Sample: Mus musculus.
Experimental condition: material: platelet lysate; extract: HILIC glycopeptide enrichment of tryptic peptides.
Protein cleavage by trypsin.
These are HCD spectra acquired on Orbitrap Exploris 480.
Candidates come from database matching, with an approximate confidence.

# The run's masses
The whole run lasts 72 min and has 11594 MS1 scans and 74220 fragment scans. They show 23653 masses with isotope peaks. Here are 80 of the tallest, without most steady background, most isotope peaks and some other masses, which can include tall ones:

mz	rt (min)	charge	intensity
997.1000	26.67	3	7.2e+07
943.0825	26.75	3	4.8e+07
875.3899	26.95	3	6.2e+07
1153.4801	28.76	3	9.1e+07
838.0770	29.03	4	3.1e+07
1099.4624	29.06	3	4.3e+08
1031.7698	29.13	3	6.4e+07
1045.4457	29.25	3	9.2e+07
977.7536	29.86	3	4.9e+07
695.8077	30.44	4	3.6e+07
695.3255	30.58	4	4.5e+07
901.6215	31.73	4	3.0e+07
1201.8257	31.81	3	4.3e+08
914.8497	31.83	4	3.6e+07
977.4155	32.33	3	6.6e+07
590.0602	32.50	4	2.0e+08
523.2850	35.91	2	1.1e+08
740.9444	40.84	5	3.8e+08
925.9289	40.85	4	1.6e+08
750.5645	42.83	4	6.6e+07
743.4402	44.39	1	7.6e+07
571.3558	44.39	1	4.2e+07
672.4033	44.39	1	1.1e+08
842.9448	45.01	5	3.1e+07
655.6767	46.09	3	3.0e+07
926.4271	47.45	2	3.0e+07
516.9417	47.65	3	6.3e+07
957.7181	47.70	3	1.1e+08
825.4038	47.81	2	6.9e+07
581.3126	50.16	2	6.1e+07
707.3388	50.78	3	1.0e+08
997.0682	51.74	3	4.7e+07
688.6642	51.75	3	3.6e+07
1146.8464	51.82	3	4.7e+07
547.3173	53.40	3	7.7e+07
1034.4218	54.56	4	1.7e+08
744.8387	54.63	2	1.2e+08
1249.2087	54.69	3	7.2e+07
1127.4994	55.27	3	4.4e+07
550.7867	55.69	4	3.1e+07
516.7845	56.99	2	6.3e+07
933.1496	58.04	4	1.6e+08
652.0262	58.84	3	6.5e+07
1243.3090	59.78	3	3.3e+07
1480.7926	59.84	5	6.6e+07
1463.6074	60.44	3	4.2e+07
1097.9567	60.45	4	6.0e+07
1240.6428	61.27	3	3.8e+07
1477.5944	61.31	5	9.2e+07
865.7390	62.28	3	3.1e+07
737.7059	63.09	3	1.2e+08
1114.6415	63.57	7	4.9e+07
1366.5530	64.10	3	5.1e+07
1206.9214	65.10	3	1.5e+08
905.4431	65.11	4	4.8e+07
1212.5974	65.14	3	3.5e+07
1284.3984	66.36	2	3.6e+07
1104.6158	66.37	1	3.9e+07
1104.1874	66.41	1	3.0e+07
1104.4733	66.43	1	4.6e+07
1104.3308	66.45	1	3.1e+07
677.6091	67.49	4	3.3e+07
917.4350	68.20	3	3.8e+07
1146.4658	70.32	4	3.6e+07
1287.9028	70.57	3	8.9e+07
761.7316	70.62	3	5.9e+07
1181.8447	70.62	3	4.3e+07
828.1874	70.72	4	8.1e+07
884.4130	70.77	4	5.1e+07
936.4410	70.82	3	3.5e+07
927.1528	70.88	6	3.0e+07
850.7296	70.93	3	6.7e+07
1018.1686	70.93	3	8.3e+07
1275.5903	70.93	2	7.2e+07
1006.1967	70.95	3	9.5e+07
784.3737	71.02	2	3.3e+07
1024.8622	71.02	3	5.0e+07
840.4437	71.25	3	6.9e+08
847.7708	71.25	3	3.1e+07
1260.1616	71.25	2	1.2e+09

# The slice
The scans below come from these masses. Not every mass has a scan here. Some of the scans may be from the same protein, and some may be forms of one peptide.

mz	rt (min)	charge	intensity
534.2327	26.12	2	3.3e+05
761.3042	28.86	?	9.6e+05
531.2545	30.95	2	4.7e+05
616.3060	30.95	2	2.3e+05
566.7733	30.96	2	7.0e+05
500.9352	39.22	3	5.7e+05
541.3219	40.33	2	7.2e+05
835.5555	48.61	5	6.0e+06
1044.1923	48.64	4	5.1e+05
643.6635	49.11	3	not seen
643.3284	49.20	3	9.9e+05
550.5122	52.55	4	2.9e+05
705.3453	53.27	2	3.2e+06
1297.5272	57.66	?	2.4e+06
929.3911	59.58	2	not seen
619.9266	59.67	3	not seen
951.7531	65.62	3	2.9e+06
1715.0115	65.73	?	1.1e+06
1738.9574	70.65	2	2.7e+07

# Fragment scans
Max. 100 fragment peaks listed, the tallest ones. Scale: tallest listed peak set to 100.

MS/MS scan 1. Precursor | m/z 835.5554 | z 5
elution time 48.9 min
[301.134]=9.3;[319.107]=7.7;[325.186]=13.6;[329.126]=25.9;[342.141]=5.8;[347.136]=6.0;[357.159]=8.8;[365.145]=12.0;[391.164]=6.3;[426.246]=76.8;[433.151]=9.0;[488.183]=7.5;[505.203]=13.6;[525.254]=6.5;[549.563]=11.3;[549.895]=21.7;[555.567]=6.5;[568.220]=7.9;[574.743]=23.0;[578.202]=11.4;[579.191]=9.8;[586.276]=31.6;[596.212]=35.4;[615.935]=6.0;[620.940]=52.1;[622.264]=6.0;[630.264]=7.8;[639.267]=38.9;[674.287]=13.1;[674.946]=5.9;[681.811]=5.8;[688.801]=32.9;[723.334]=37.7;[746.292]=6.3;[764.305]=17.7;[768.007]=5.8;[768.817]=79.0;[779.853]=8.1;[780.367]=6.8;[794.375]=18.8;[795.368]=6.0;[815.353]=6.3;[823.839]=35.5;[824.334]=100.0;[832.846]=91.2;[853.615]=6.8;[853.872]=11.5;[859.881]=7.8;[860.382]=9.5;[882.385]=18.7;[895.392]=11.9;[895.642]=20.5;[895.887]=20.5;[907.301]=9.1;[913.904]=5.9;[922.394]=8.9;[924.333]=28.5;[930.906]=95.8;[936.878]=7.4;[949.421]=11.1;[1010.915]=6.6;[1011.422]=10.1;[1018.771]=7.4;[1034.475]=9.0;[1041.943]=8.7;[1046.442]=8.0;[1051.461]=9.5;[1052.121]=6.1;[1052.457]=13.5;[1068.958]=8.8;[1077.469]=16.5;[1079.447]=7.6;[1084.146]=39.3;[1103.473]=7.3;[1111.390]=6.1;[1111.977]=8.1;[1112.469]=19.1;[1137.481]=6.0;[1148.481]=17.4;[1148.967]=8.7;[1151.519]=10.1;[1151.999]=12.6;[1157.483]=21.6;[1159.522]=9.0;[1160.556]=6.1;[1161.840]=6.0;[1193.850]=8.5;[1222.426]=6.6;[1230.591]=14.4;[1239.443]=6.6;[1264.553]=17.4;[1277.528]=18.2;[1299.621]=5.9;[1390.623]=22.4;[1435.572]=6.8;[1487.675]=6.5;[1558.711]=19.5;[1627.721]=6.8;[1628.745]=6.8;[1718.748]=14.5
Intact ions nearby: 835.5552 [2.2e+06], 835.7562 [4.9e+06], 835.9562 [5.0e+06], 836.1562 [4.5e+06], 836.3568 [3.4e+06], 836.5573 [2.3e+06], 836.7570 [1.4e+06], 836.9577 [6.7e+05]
Proposed peptides:
  YNSC(cam)APAC(cam)PVTC(cam)QHPEPLAC(cam)PVQC(cam)VEGC(cam)HAHC(cam)PPGR - very high
Protein: von Willebrand factor (Vwf, Q8CIZ8)
Marked peaks:
y4: 426.246
y5: 586.276
y6: 723.334
y7: 794.375
y10: 1148.481
y10^2: 574.743
y11: 1277.528
y11^2: 639.267
y12^2: 688.801
y13^2: 768.817
y14^2: 832.846
y14^3: 555.567
y15^2: 882.385
y16^2: 930.906
y16^3: 620.940
y17^2: 1010.915
y17^3: 674.287
y18^2: 1046.442
y20^2: 1151.519
y20^3: 768.007
y22^2: 1264.553
y26^3: 1018.771
y28^3: 1084.146
y29^3: 1137.481
b3: 365.145
b5: 596.212
b7: 764.305
b8: 924.333
b14^2: 823.839
b16^2: 936.878
b18^2: 1041.943
b19^2: 1077.469
b20^2: 1157.483
y11-H2O^2: 630.264
y14-NH3^2: 824.334
y16-NH3^2: 922.394
b3-H2O: 347.136
b5-H2O: 578.202
b5-NH3: 579.191
b7-H2O: 746.292
b8-NH3: 907.301
b19-NH3^2: 1068.958
b20-NH3^2: 1148.967
a5: 568.220
int. SC(cam)A: 319.107
int. PVQ: 325.186
int. C(cam)AP: 329.126
int. C(cam)PV: 357.159
int. NSC(cam)A: 433.151
y17^2 iso1: 1011.422

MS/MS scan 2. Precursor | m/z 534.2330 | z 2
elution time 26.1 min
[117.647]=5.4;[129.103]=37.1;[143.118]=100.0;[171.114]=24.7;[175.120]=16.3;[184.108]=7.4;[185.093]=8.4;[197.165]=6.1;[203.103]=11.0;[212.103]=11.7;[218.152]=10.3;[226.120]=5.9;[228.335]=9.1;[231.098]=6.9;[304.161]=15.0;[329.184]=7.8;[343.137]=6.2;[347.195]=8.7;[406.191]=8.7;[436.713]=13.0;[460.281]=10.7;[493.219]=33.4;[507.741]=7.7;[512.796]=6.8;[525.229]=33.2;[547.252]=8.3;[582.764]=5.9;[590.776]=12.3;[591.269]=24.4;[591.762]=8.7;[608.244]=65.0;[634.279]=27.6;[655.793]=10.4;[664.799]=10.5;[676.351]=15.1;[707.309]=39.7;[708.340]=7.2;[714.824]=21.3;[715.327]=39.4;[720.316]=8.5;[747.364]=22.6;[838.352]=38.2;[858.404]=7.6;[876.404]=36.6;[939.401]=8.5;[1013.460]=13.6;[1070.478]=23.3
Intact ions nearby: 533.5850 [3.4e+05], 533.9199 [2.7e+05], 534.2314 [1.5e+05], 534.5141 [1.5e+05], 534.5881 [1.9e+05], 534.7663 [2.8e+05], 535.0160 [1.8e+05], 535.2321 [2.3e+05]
Proposed peptides:
  QTMVDSAC(cam)R - very high
Protein: von Willebrand factor (Vwf, Q8CIZ8)
Marked peaks:
y1: 175.120
y3: 406.191
y4: 493.219
y5: 608.244
y6: 707.309
y7: 838.352
y8: 939.401
b2-H2O: 212.103
b3-H2O: 343.137
parent-H2O^2: 525.229
Probable co-eluting peptide: AVTEQGHELSNEER (3+, m/z 533.59): b2 171.114, y2 304.161, y5 634.279, y6 747.364, y7 876.404, y8 1013.460, y9 1070.478

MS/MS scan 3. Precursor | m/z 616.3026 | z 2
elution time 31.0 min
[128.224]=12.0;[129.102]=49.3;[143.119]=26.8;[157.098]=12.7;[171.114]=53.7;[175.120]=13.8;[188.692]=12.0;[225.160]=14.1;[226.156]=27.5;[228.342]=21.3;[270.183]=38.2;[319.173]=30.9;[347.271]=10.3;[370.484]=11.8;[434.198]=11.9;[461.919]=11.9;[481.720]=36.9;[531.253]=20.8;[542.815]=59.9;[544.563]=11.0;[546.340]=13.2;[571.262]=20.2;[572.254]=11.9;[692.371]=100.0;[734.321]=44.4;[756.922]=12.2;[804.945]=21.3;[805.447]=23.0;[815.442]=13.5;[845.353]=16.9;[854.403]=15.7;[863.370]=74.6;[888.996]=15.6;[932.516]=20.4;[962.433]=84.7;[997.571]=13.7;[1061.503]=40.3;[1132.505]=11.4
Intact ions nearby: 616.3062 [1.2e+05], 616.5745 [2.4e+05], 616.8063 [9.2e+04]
Proposed peptides:
  VAVVEYHDGSR - high
Protein: von Willebrand factor (Vwf, Q8CIZ8)
Marked peaks:
y1: 175.120
y3: 319.173
y4: 434.198
y5: 571.262
y6: 734.321
y7: 863.370
y8: 962.433
y8^2: 481.720
y9: 1061.503
y9^2: 531.253
b2: 171.114
b3: 270.183
y7-H2O: 845.353
a2: 143.119

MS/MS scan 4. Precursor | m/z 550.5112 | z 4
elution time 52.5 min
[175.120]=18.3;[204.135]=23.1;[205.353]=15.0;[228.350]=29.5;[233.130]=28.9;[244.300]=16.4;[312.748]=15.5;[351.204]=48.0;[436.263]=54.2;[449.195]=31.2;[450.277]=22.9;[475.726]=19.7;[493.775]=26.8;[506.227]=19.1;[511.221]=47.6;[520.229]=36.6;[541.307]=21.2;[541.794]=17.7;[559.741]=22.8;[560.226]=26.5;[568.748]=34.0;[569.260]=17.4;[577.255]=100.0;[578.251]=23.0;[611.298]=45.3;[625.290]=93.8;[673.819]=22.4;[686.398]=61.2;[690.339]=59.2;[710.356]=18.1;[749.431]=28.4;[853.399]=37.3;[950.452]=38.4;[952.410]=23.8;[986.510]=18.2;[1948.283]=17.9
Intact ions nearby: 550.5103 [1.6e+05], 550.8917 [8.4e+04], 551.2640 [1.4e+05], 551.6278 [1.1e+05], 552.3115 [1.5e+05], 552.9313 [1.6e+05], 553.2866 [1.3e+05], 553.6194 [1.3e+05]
Proposed peptides:
  FEAC(cam)HHAVSPLPYLQNC(cam)R - very high
Protein: von Willebrand factor (Vwf, Q8CIZ8)
Marked peaks:
y1: 175.120
y3: 449.195
y4: 577.255
y5: 690.339
y6: 853.399
y7: 950.452
y7^2: 475.726
b8: 952.410
b9^2: 520.229
b10^2: 568.748
b11^2: 625.290
b12^2: 673.819
y4-NH3: 560.226
b9-H2O^2: 511.221
b10-H2O^2: 559.741

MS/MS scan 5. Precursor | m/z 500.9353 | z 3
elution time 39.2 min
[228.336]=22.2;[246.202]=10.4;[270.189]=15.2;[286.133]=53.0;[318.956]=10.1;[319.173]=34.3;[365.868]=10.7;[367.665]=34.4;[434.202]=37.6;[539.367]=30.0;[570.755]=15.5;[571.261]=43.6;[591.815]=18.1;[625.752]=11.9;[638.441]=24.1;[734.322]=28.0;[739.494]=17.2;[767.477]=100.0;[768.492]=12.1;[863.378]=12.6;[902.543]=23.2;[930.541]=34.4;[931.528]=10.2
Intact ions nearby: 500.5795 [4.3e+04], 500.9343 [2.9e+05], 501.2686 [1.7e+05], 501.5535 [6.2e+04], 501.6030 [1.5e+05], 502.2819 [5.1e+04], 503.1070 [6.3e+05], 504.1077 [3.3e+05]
Compared with scan 3, the neutral mass is about 269.19 Da heavier. Recurring here: that scan's y3, y4, y5 and y6. Shifted by that mass: scan 3's b3 to 539.367 (b5 here).
Proposed peptides:
  IRVAVVEYHDGSR - very high
Protein: von Willebrand factor (Vwf, Q8CIZ8)
Marked peaks:
y3: 319.173
y4: 434.202
y5: 571.261
y5^2: 286.133
y6: 734.322
y6^2: 367.665
b5: 539.367
b6: 638.441
b7: 767.477
b8: 930.541
b10^2: 591.815
a8: 902.543

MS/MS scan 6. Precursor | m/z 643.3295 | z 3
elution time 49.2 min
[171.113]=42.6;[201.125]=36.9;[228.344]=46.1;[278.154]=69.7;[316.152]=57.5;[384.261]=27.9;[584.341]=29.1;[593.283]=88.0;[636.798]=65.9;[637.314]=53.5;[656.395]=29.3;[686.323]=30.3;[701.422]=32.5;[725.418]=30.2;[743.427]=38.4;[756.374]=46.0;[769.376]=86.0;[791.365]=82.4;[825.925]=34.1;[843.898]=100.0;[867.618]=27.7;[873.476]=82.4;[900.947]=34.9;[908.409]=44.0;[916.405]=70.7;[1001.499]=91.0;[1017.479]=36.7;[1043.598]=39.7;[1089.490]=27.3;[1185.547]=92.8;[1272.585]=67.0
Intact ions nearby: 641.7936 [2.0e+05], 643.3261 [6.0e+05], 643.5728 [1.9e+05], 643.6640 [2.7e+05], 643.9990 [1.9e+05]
Proposed peptides:
  KLSLDVSPATC(cam)HNNIMK - very high
Protein: von Willebrand factor (Vwf, Q8CIZ8)
Marked peaks:
y2: 278.154
y6: 756.374
y7: 916.405
y8: 1017.479
y10: 1185.547
y10^2: 593.283
y11: 1272.585
y11^2: 636.798
y12^2: 686.323
y15^2: 843.898
b6: 656.395
b7: 743.427
b14^2: 769.376
b15^2: 825.925
y14-H2O^2: 791.365
b7-H2O: 725.418
parent-H2O^3: 637.314
int. LS: 201.125
int. SLD: 316.152

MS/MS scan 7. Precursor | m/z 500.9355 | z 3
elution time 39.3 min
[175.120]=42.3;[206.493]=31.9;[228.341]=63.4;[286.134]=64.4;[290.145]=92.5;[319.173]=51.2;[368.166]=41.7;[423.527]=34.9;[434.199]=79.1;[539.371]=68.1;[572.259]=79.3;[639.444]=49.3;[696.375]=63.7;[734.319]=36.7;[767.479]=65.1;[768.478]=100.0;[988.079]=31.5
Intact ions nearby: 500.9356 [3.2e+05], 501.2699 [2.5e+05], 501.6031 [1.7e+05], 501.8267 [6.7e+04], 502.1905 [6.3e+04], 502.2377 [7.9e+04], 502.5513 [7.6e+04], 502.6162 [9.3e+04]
The same precursor as scan 5 and at about the same time. The peaks in common include scan 5's b5, b7, y3, y4, y5^2 and y6.
Proposed peptides:
  IRVAVVEYHDGSR - very high
Protein: von Willebrand factor (Vwf, Q8CIZ8)
Marked peaks:
y1: 175.120
y3: 319.173
y4: 434.199
y5^2: 286.134
y6: 734.319
b5: 539.371
b7: 767.479

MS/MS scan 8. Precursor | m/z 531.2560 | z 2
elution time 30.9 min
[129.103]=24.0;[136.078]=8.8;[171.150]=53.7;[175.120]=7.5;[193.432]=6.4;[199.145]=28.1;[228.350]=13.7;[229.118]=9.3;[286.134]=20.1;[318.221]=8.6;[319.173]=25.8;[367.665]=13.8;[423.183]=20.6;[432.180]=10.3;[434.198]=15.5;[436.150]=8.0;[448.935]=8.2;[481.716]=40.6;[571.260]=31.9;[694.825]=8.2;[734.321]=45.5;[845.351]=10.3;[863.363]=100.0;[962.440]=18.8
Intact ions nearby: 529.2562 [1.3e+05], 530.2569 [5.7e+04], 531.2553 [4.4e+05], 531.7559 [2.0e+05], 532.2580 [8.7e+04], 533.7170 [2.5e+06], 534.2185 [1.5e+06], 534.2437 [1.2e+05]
Compared with scan 3, the neutral mass is about 170.09 Da lighter. The two peak together, so the shorter may have broken off the longer in the ion source. Shared peaks include that scan's y1, y3, y4, y5, y6, y7, y8 and y8^2.
Proposed peptides:
  VVEYHDGSR - very high
Protein: von Willebrand factor (Vwf, Q8CIZ8)
Marked peaks:
y1: 175.120
y3: 319.173
y4: 434.198
y5: 571.260
y5^2: 286.134
y6: 734.321
y6^2: 367.665
y7: 863.363
y7^2: 432.180
y8: 962.440
y8^2: 481.716
b2: 199.145
y7-H2O: 845.351
y7-H2O^2: 423.183
a2: 171.150
int. VE: 229.118
imm(Y): 136.078

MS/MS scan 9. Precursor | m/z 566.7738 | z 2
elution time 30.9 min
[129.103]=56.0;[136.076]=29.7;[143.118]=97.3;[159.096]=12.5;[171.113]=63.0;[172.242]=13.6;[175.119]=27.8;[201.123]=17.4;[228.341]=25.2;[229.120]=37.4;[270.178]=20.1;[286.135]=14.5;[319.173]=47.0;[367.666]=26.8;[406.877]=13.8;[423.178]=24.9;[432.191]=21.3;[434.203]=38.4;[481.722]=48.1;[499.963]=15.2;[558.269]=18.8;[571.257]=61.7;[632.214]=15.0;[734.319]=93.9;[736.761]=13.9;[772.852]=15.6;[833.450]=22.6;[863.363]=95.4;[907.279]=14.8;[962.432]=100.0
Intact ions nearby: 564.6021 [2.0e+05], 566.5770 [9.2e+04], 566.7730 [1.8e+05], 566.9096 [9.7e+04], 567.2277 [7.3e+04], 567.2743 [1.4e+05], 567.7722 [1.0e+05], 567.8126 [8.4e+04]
Against scan 8, the neutral mass is about 71.04 Da heavier. The two peak together, so the shorter may have broken off the longer in the ion source. The peaks in common include scan 8's y5, y5^2, y6, y6^2, y7, y7^2, y8 and y8^2. Moved by the same mass: that scan's b2 to 270.178 (b3 here).
Proposed peptides:
  AVVEYHDGSR - very high
Protein: von Willebrand factor (Vwf, Q8CIZ8)
Marked peaks:
y1: 175.119
y3: 319.173
y4: 434.203
y5: 571.257
y5^2: 286.135
y6: 734.319
y6^2: 367.666
y7: 863.363
y7^2: 432.191
y8: 962.432
y8^2: 481.722
b2: 171.113
b3: 270.178
y7-H2O^2: 423.178
a2: 143.118
parent-NH3^2: 558.269
int. VE-CO: 201.123
int. VE: 229.120
imm(Y): 136.076

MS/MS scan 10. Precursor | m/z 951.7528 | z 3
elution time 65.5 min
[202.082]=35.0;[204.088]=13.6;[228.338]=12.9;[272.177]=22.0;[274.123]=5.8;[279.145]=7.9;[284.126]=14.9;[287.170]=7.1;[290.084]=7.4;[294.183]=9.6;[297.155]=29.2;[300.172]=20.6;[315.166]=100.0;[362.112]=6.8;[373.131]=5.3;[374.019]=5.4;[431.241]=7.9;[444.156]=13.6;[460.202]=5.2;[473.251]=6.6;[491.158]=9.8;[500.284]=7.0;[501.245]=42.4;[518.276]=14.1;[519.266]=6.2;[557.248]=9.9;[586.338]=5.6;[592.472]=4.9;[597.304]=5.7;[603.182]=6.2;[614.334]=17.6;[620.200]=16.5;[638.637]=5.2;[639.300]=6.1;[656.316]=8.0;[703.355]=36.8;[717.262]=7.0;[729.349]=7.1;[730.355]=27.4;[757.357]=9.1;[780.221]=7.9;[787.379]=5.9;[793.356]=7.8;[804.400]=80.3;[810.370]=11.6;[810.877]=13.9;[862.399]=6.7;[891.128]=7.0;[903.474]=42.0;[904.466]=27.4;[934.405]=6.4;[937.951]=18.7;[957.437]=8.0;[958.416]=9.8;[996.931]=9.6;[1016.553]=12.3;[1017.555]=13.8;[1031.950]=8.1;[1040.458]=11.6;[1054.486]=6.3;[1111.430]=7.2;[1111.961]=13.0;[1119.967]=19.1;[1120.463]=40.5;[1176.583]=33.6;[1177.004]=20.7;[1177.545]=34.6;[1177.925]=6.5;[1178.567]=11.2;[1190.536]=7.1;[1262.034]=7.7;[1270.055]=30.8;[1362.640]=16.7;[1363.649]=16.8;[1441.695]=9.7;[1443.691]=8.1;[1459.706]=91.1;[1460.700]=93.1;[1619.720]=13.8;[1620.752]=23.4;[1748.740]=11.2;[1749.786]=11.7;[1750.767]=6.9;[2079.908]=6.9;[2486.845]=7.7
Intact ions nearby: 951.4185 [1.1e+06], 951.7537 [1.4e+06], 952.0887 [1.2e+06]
Proposed peptides:
  NSLWIC(cam)SN(deam)EEC(cam)PGEC(cam)LVTGQSHFK - high
Protein: von Willebrand factor (Vwf, Q8CIZ8)
Marked peaks:
y2: 294.183
y3: 431.241
y4: 518.276
y6: 703.355
y7: 804.400
y8: 903.474
y9: 1016.553
y10: 1176.583
y12: 1362.640
y13: 1459.706
y13^2: 730.355
y14: 1619.720
y14^2: 810.370
y17^2: 996.931
y18: 2079.908
y18^2: 1040.458
y19^2: 1120.463
y20^2: 1177.004
y21^2: 1270.055
b2: 202.082
b3: 315.166
b4: 501.245
b5: 614.334
y7-NH3: 787.379
y13-H2O: 1441.695
y19-NH3^2: 1111.961
b3-H2O: 297.155
b5-NH3: 597.304
b8-H2O: 958.416
a3: 287.170
a4: 473.251
a5: 586.338
int. LW-CO: 272.177
int. IC(cam): 274.123
int. PGE: 284.126
int. EC(cam): 290.084
int. LW: 300.172
int. EC(cam)PG: 444.156
int. WIC(cam): 460.202
y14^2 iso1: 810.877
y9 iso1: 1017.555
y12 iso1: 1363.649
y13 iso1: 1460.700

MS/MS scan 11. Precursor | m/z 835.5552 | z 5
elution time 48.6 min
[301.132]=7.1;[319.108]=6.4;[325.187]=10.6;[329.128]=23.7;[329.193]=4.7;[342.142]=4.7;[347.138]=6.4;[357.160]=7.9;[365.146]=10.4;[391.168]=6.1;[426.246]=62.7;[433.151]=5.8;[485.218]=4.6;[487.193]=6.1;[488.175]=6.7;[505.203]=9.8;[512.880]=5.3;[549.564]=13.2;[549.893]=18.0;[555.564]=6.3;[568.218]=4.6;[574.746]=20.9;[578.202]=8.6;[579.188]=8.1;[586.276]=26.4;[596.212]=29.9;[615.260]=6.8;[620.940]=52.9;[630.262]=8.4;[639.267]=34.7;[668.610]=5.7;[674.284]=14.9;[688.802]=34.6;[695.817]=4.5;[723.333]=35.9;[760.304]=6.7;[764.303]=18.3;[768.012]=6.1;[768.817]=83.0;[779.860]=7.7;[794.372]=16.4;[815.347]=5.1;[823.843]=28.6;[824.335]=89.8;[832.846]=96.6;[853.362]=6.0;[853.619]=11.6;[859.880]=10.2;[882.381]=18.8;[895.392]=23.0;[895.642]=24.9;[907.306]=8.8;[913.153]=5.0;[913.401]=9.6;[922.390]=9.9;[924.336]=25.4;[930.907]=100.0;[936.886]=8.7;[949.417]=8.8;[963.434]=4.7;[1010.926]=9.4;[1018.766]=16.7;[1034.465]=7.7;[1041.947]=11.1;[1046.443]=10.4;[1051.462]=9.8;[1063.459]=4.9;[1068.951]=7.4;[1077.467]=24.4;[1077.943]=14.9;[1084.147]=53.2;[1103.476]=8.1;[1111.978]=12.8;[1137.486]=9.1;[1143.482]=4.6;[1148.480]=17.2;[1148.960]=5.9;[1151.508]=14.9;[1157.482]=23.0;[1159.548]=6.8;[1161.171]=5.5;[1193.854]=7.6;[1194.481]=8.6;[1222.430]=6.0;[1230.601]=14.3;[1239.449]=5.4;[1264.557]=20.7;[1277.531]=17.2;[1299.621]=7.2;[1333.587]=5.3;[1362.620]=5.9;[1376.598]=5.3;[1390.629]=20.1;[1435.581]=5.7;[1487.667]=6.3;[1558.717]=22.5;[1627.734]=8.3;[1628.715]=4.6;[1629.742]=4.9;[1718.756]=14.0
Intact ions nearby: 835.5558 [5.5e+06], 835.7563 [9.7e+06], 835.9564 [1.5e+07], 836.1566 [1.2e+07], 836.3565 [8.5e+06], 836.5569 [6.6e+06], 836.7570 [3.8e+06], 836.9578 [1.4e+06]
The same precursor as scan 1 and at about the same time. The peaks in common include scan 1's y17^3, y18^2, y20^2, y20^3, y22^2, y26^3, y28^3 and y29^3.
Proposed peptides:
  YNSC(cam)APAC(cam)PVTC(cam)QHPEPLAC(cam)PVQC(cam)VEGC(cam)HAHC(cam)PPGR - very high
Protein: von Willebrand factor (Vwf, Q8CIZ8)
Marked peaks:
y3: 329.193
y4: 426.246
y5: 586.276
y6: 723.333
y7: 794.372
y10: 1148.480
y10^2: 574.746
y11: 1277.531
y11^2: 639.267
y12: 1376.598
y12^2: 688.802
y13^2: 768.817
y13^3: 512.880
y14^2: 832.846
y14^3: 555.564
y15^2: 882.381
y16^2: 930.907
y16^3: 620.940
y17^2: 1010.926
y17^3: 674.284
y18^2: 1046.443
y20^2: 1151.508
y20^3: 768.012
y22^2: 1264.557
y26^3: 1018.766
y28^3: 1084.147
y29^3: 1137.486
y30^3: 1161.171
b3: 365.146
b5: 596.212
b7: 764.303
b8: 924.336
b16^2: 936.886
b18^2: 1041.947
b19^2: 1077.467
b20^2: 1157.482
y11-H2O^2: 630.262
y13-NH3^2: 760.304
y14-NH3^2: 824.335
y16-NH3^2: 922.390
b3-H2O: 347.138
b5-H2O: 578.202
b5-NH3: 579.188
b8-NH3: 907.306
b19-NH3^2: 1068.951
b20-NH3^2: 1148.960
a5: 568.218
int. SC(cam)A: 319.108
int. PVQ: 325.187
int. C(cam)AP: 329.128
int. C(cam)PV: 357.160
int. NSC(cam)A: 433.151
int. C(cam)PVQ: 485.218

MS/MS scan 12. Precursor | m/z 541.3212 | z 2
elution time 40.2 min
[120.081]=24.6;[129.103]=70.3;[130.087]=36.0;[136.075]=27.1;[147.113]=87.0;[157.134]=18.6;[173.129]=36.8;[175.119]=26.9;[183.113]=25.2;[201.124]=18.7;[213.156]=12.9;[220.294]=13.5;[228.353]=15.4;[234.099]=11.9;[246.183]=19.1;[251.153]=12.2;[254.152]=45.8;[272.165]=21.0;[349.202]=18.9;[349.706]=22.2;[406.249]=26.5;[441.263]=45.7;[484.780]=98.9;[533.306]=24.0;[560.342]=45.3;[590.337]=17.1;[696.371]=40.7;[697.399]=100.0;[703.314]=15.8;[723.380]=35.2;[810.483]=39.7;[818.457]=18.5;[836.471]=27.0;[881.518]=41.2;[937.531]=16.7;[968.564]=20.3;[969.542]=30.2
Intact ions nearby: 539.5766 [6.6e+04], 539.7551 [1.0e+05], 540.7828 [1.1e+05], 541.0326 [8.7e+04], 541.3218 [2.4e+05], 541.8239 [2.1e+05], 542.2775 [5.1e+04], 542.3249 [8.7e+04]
Proposed peptides:
  LSALHNSLVK - very high
Protein: von Willebrand factor (Vwf, Q8CIZ8)
Marked peaks:
y1: 147.113
y2: 246.183
y5: 560.342
y6: 697.399
y6^2: 349.202
y7: 810.483
y8: 881.518
y8^2: 441.263
y9: 968.564
y9^2: 484.780
b2: 201.124
b3: 272.165
b7: 723.380
b8: 836.471
y1-H2O: 129.103
y1-NH3: 130.087
b2-H2O: 183.113
b3-H2O: 254.152
b8-H2O: 818.457
a2: 173.129

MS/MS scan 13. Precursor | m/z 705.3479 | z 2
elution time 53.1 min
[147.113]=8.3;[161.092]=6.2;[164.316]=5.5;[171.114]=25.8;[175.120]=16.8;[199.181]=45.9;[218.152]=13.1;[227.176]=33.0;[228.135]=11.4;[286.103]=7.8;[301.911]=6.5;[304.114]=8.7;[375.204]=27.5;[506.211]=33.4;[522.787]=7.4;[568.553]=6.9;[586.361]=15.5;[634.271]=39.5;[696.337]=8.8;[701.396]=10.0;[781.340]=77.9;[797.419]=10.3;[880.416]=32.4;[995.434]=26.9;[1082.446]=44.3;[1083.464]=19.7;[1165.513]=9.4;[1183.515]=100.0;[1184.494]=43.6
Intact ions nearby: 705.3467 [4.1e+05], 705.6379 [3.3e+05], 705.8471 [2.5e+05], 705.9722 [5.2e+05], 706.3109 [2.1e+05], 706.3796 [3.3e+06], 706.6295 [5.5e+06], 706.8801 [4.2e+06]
Proposed peptides:
  ILTSDVFQGC(cam)NR - very high
Protein: von Willebrand factor (Vwf, Q8CIZ8)
Marked peaks:
y1: 175.120
y4: 506.211
y5: 634.271
y6: 781.340
y7: 880.416
y8: 995.434
y10: 1183.515
b2: 227.176
y10-H2O: 1165.513
a2: 199.181
parent-H2O^2: 696.337
int. TSD-H2O: 286.103
int. TSD: 304.114
int. VFQ: 375.204

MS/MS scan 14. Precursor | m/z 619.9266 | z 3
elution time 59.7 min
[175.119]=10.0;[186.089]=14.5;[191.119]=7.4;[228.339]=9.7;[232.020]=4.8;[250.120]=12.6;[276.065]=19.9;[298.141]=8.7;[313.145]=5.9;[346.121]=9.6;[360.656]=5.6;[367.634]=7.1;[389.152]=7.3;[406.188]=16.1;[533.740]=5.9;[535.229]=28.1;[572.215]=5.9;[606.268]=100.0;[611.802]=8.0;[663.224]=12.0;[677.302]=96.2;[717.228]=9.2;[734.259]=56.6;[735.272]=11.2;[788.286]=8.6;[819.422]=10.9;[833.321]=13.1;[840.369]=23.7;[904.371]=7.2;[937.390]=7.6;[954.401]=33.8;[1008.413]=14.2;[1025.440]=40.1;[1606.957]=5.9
Proposed peptides:
  DC(cam)LC(cam)NAVANYAAEC(cam)AR - very high
Protein: von Willebrand factor (Vwf, Q8CIZ8)
Marked peaks:
y1: 175.119
y3: 406.188
y4: 535.229
y5: 606.268
y6: 677.302
y7: 840.369
y8: 954.401
y9: 1025.440
b2: 276.065
b3: 389.152
b5: 663.224
b6: 734.259
b7: 833.321
b8: 904.371
y8-NH3: 937.390
y9-NH3: 1008.413
b6-NH3: 717.228
int. NA: 186.089
int. C(cam)NA: 346.121

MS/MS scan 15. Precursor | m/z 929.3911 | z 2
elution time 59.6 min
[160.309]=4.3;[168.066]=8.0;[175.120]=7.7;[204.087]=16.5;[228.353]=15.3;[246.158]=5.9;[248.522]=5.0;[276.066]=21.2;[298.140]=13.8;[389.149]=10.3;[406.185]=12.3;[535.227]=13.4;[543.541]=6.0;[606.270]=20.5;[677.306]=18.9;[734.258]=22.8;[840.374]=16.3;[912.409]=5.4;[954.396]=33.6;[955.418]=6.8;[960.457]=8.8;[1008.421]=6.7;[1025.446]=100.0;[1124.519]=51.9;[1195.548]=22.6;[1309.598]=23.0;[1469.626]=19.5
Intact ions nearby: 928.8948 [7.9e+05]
The same neutral mass as scan 14, in a different charge state and at about the same time. Recurring here: that scan's y1, y3, y4, y5, y6, y7, y8 and y9.
Proposed peptides:
  DC(cam)LC(cam)NAVANYAAEC(cam)AR - very high
Protein: von Willebrand factor (Vwf, Q8CIZ8)
Marked peaks:
y1: 175.120
y2: 246.158
y3: 406.185
y4: 535.227
y5: 606.270
y6: 677.306
y7: 840.374
y8: 954.396
y9: 1025.446
y10: 1124.519
y11: 1195.548
y12: 1309.598
y13: 1469.626
b2: 276.066
b3: 389.149
b6: 734.258
y9-NH3: 1008.421

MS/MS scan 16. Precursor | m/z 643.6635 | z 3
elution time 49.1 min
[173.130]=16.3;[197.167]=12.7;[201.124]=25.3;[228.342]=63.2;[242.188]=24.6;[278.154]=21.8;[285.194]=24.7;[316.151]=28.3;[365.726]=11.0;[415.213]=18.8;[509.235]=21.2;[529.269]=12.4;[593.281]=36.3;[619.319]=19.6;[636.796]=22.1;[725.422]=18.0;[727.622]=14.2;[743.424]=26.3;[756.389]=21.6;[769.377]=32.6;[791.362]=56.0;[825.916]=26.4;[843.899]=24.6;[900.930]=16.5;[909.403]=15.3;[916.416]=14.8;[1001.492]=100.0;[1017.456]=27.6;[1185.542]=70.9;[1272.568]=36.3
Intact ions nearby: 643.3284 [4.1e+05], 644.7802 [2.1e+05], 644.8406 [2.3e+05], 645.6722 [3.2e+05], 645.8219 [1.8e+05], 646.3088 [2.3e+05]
Proposed peptides:
  KLSLDVSPATC(cam)HNNIMK at M+1 - very high
Protein: von Willebrand factor (Vwf, Q8CIZ8)
Marked peaks:
y2: 278.154
y5: 619.319
y6: 756.389
y7: 916.416
y8: 1017.456
y8^2: 509.235
y10: 1185.542
y10^2: 593.281
y11: 1272.568
y11^2: 636.796
y15^2: 843.899
b2: 242.188
b7: 743.424
b14^2: 769.377
b15^2: 825.916
b7-H2O: 725.422
int. LS-CO: 173.130
int. LS: 201.124
int. SLD: 316.151

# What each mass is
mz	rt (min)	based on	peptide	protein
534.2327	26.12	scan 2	QTMVDSAC(cam)R	Vwf
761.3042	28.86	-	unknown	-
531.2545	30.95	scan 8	VVEYHDGSR	Vwf
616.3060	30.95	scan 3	VAVVEYHDGSR	Vwf
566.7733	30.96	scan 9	AVVEYHDGSR	Vwf
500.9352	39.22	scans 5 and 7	IRVAVVEYHDGSR	Vwf
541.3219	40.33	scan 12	LSALHNSLVK	Vwf
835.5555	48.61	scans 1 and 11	YNSC(cam)APAC(cam)PVTC(cam)QHPEPLAC(cam)PVQC(cam)VEGC(cam)HAHC(cam)PPGR	Vwf
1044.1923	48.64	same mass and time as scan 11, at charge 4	YNSC(cam)APAC(cam)PVTC(cam)QHPEPLAC(cam)PVQC(cam)VEGC(cam)HAHC(cam)PPGR	Vwf
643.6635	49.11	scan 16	KLSLDVSPATC(cam)HNNIMK at M+1	Vwf
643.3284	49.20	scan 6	KLSLDVSPATC(cam)HNNIMK	Vwf
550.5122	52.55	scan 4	FEAC(cam)HHAVSPLPYLQNC(cam)R	Vwf
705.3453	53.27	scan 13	ILTSDVFQGC(cam)NR	Vwf
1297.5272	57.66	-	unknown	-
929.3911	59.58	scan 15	DC(cam)LC(cam)NAVANYAAEC(cam)AR	Vwf
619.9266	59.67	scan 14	DC(cam)LC(cam)NAVANYAAEC(cam)AR	Vwf
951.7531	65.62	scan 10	NSLWIC(cam)SN(deam)EEC(cam)PGEC(cam)LVTGQSHFK	Vwf
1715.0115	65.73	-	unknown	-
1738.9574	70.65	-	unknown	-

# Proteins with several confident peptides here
- Scans 1, 2, 3, 4, 5, 6, 7, 8, 9, 10, 11, 12, 13, 14, 15 and 16: 12 peptides of von Willebrand factor (Vwf, Q8CIZ8). These scans cover residues 374-397, 448-457, 592-609, 620-635, 1036-1073, 1146-1181 and 1314-1326 of its 2813 residues.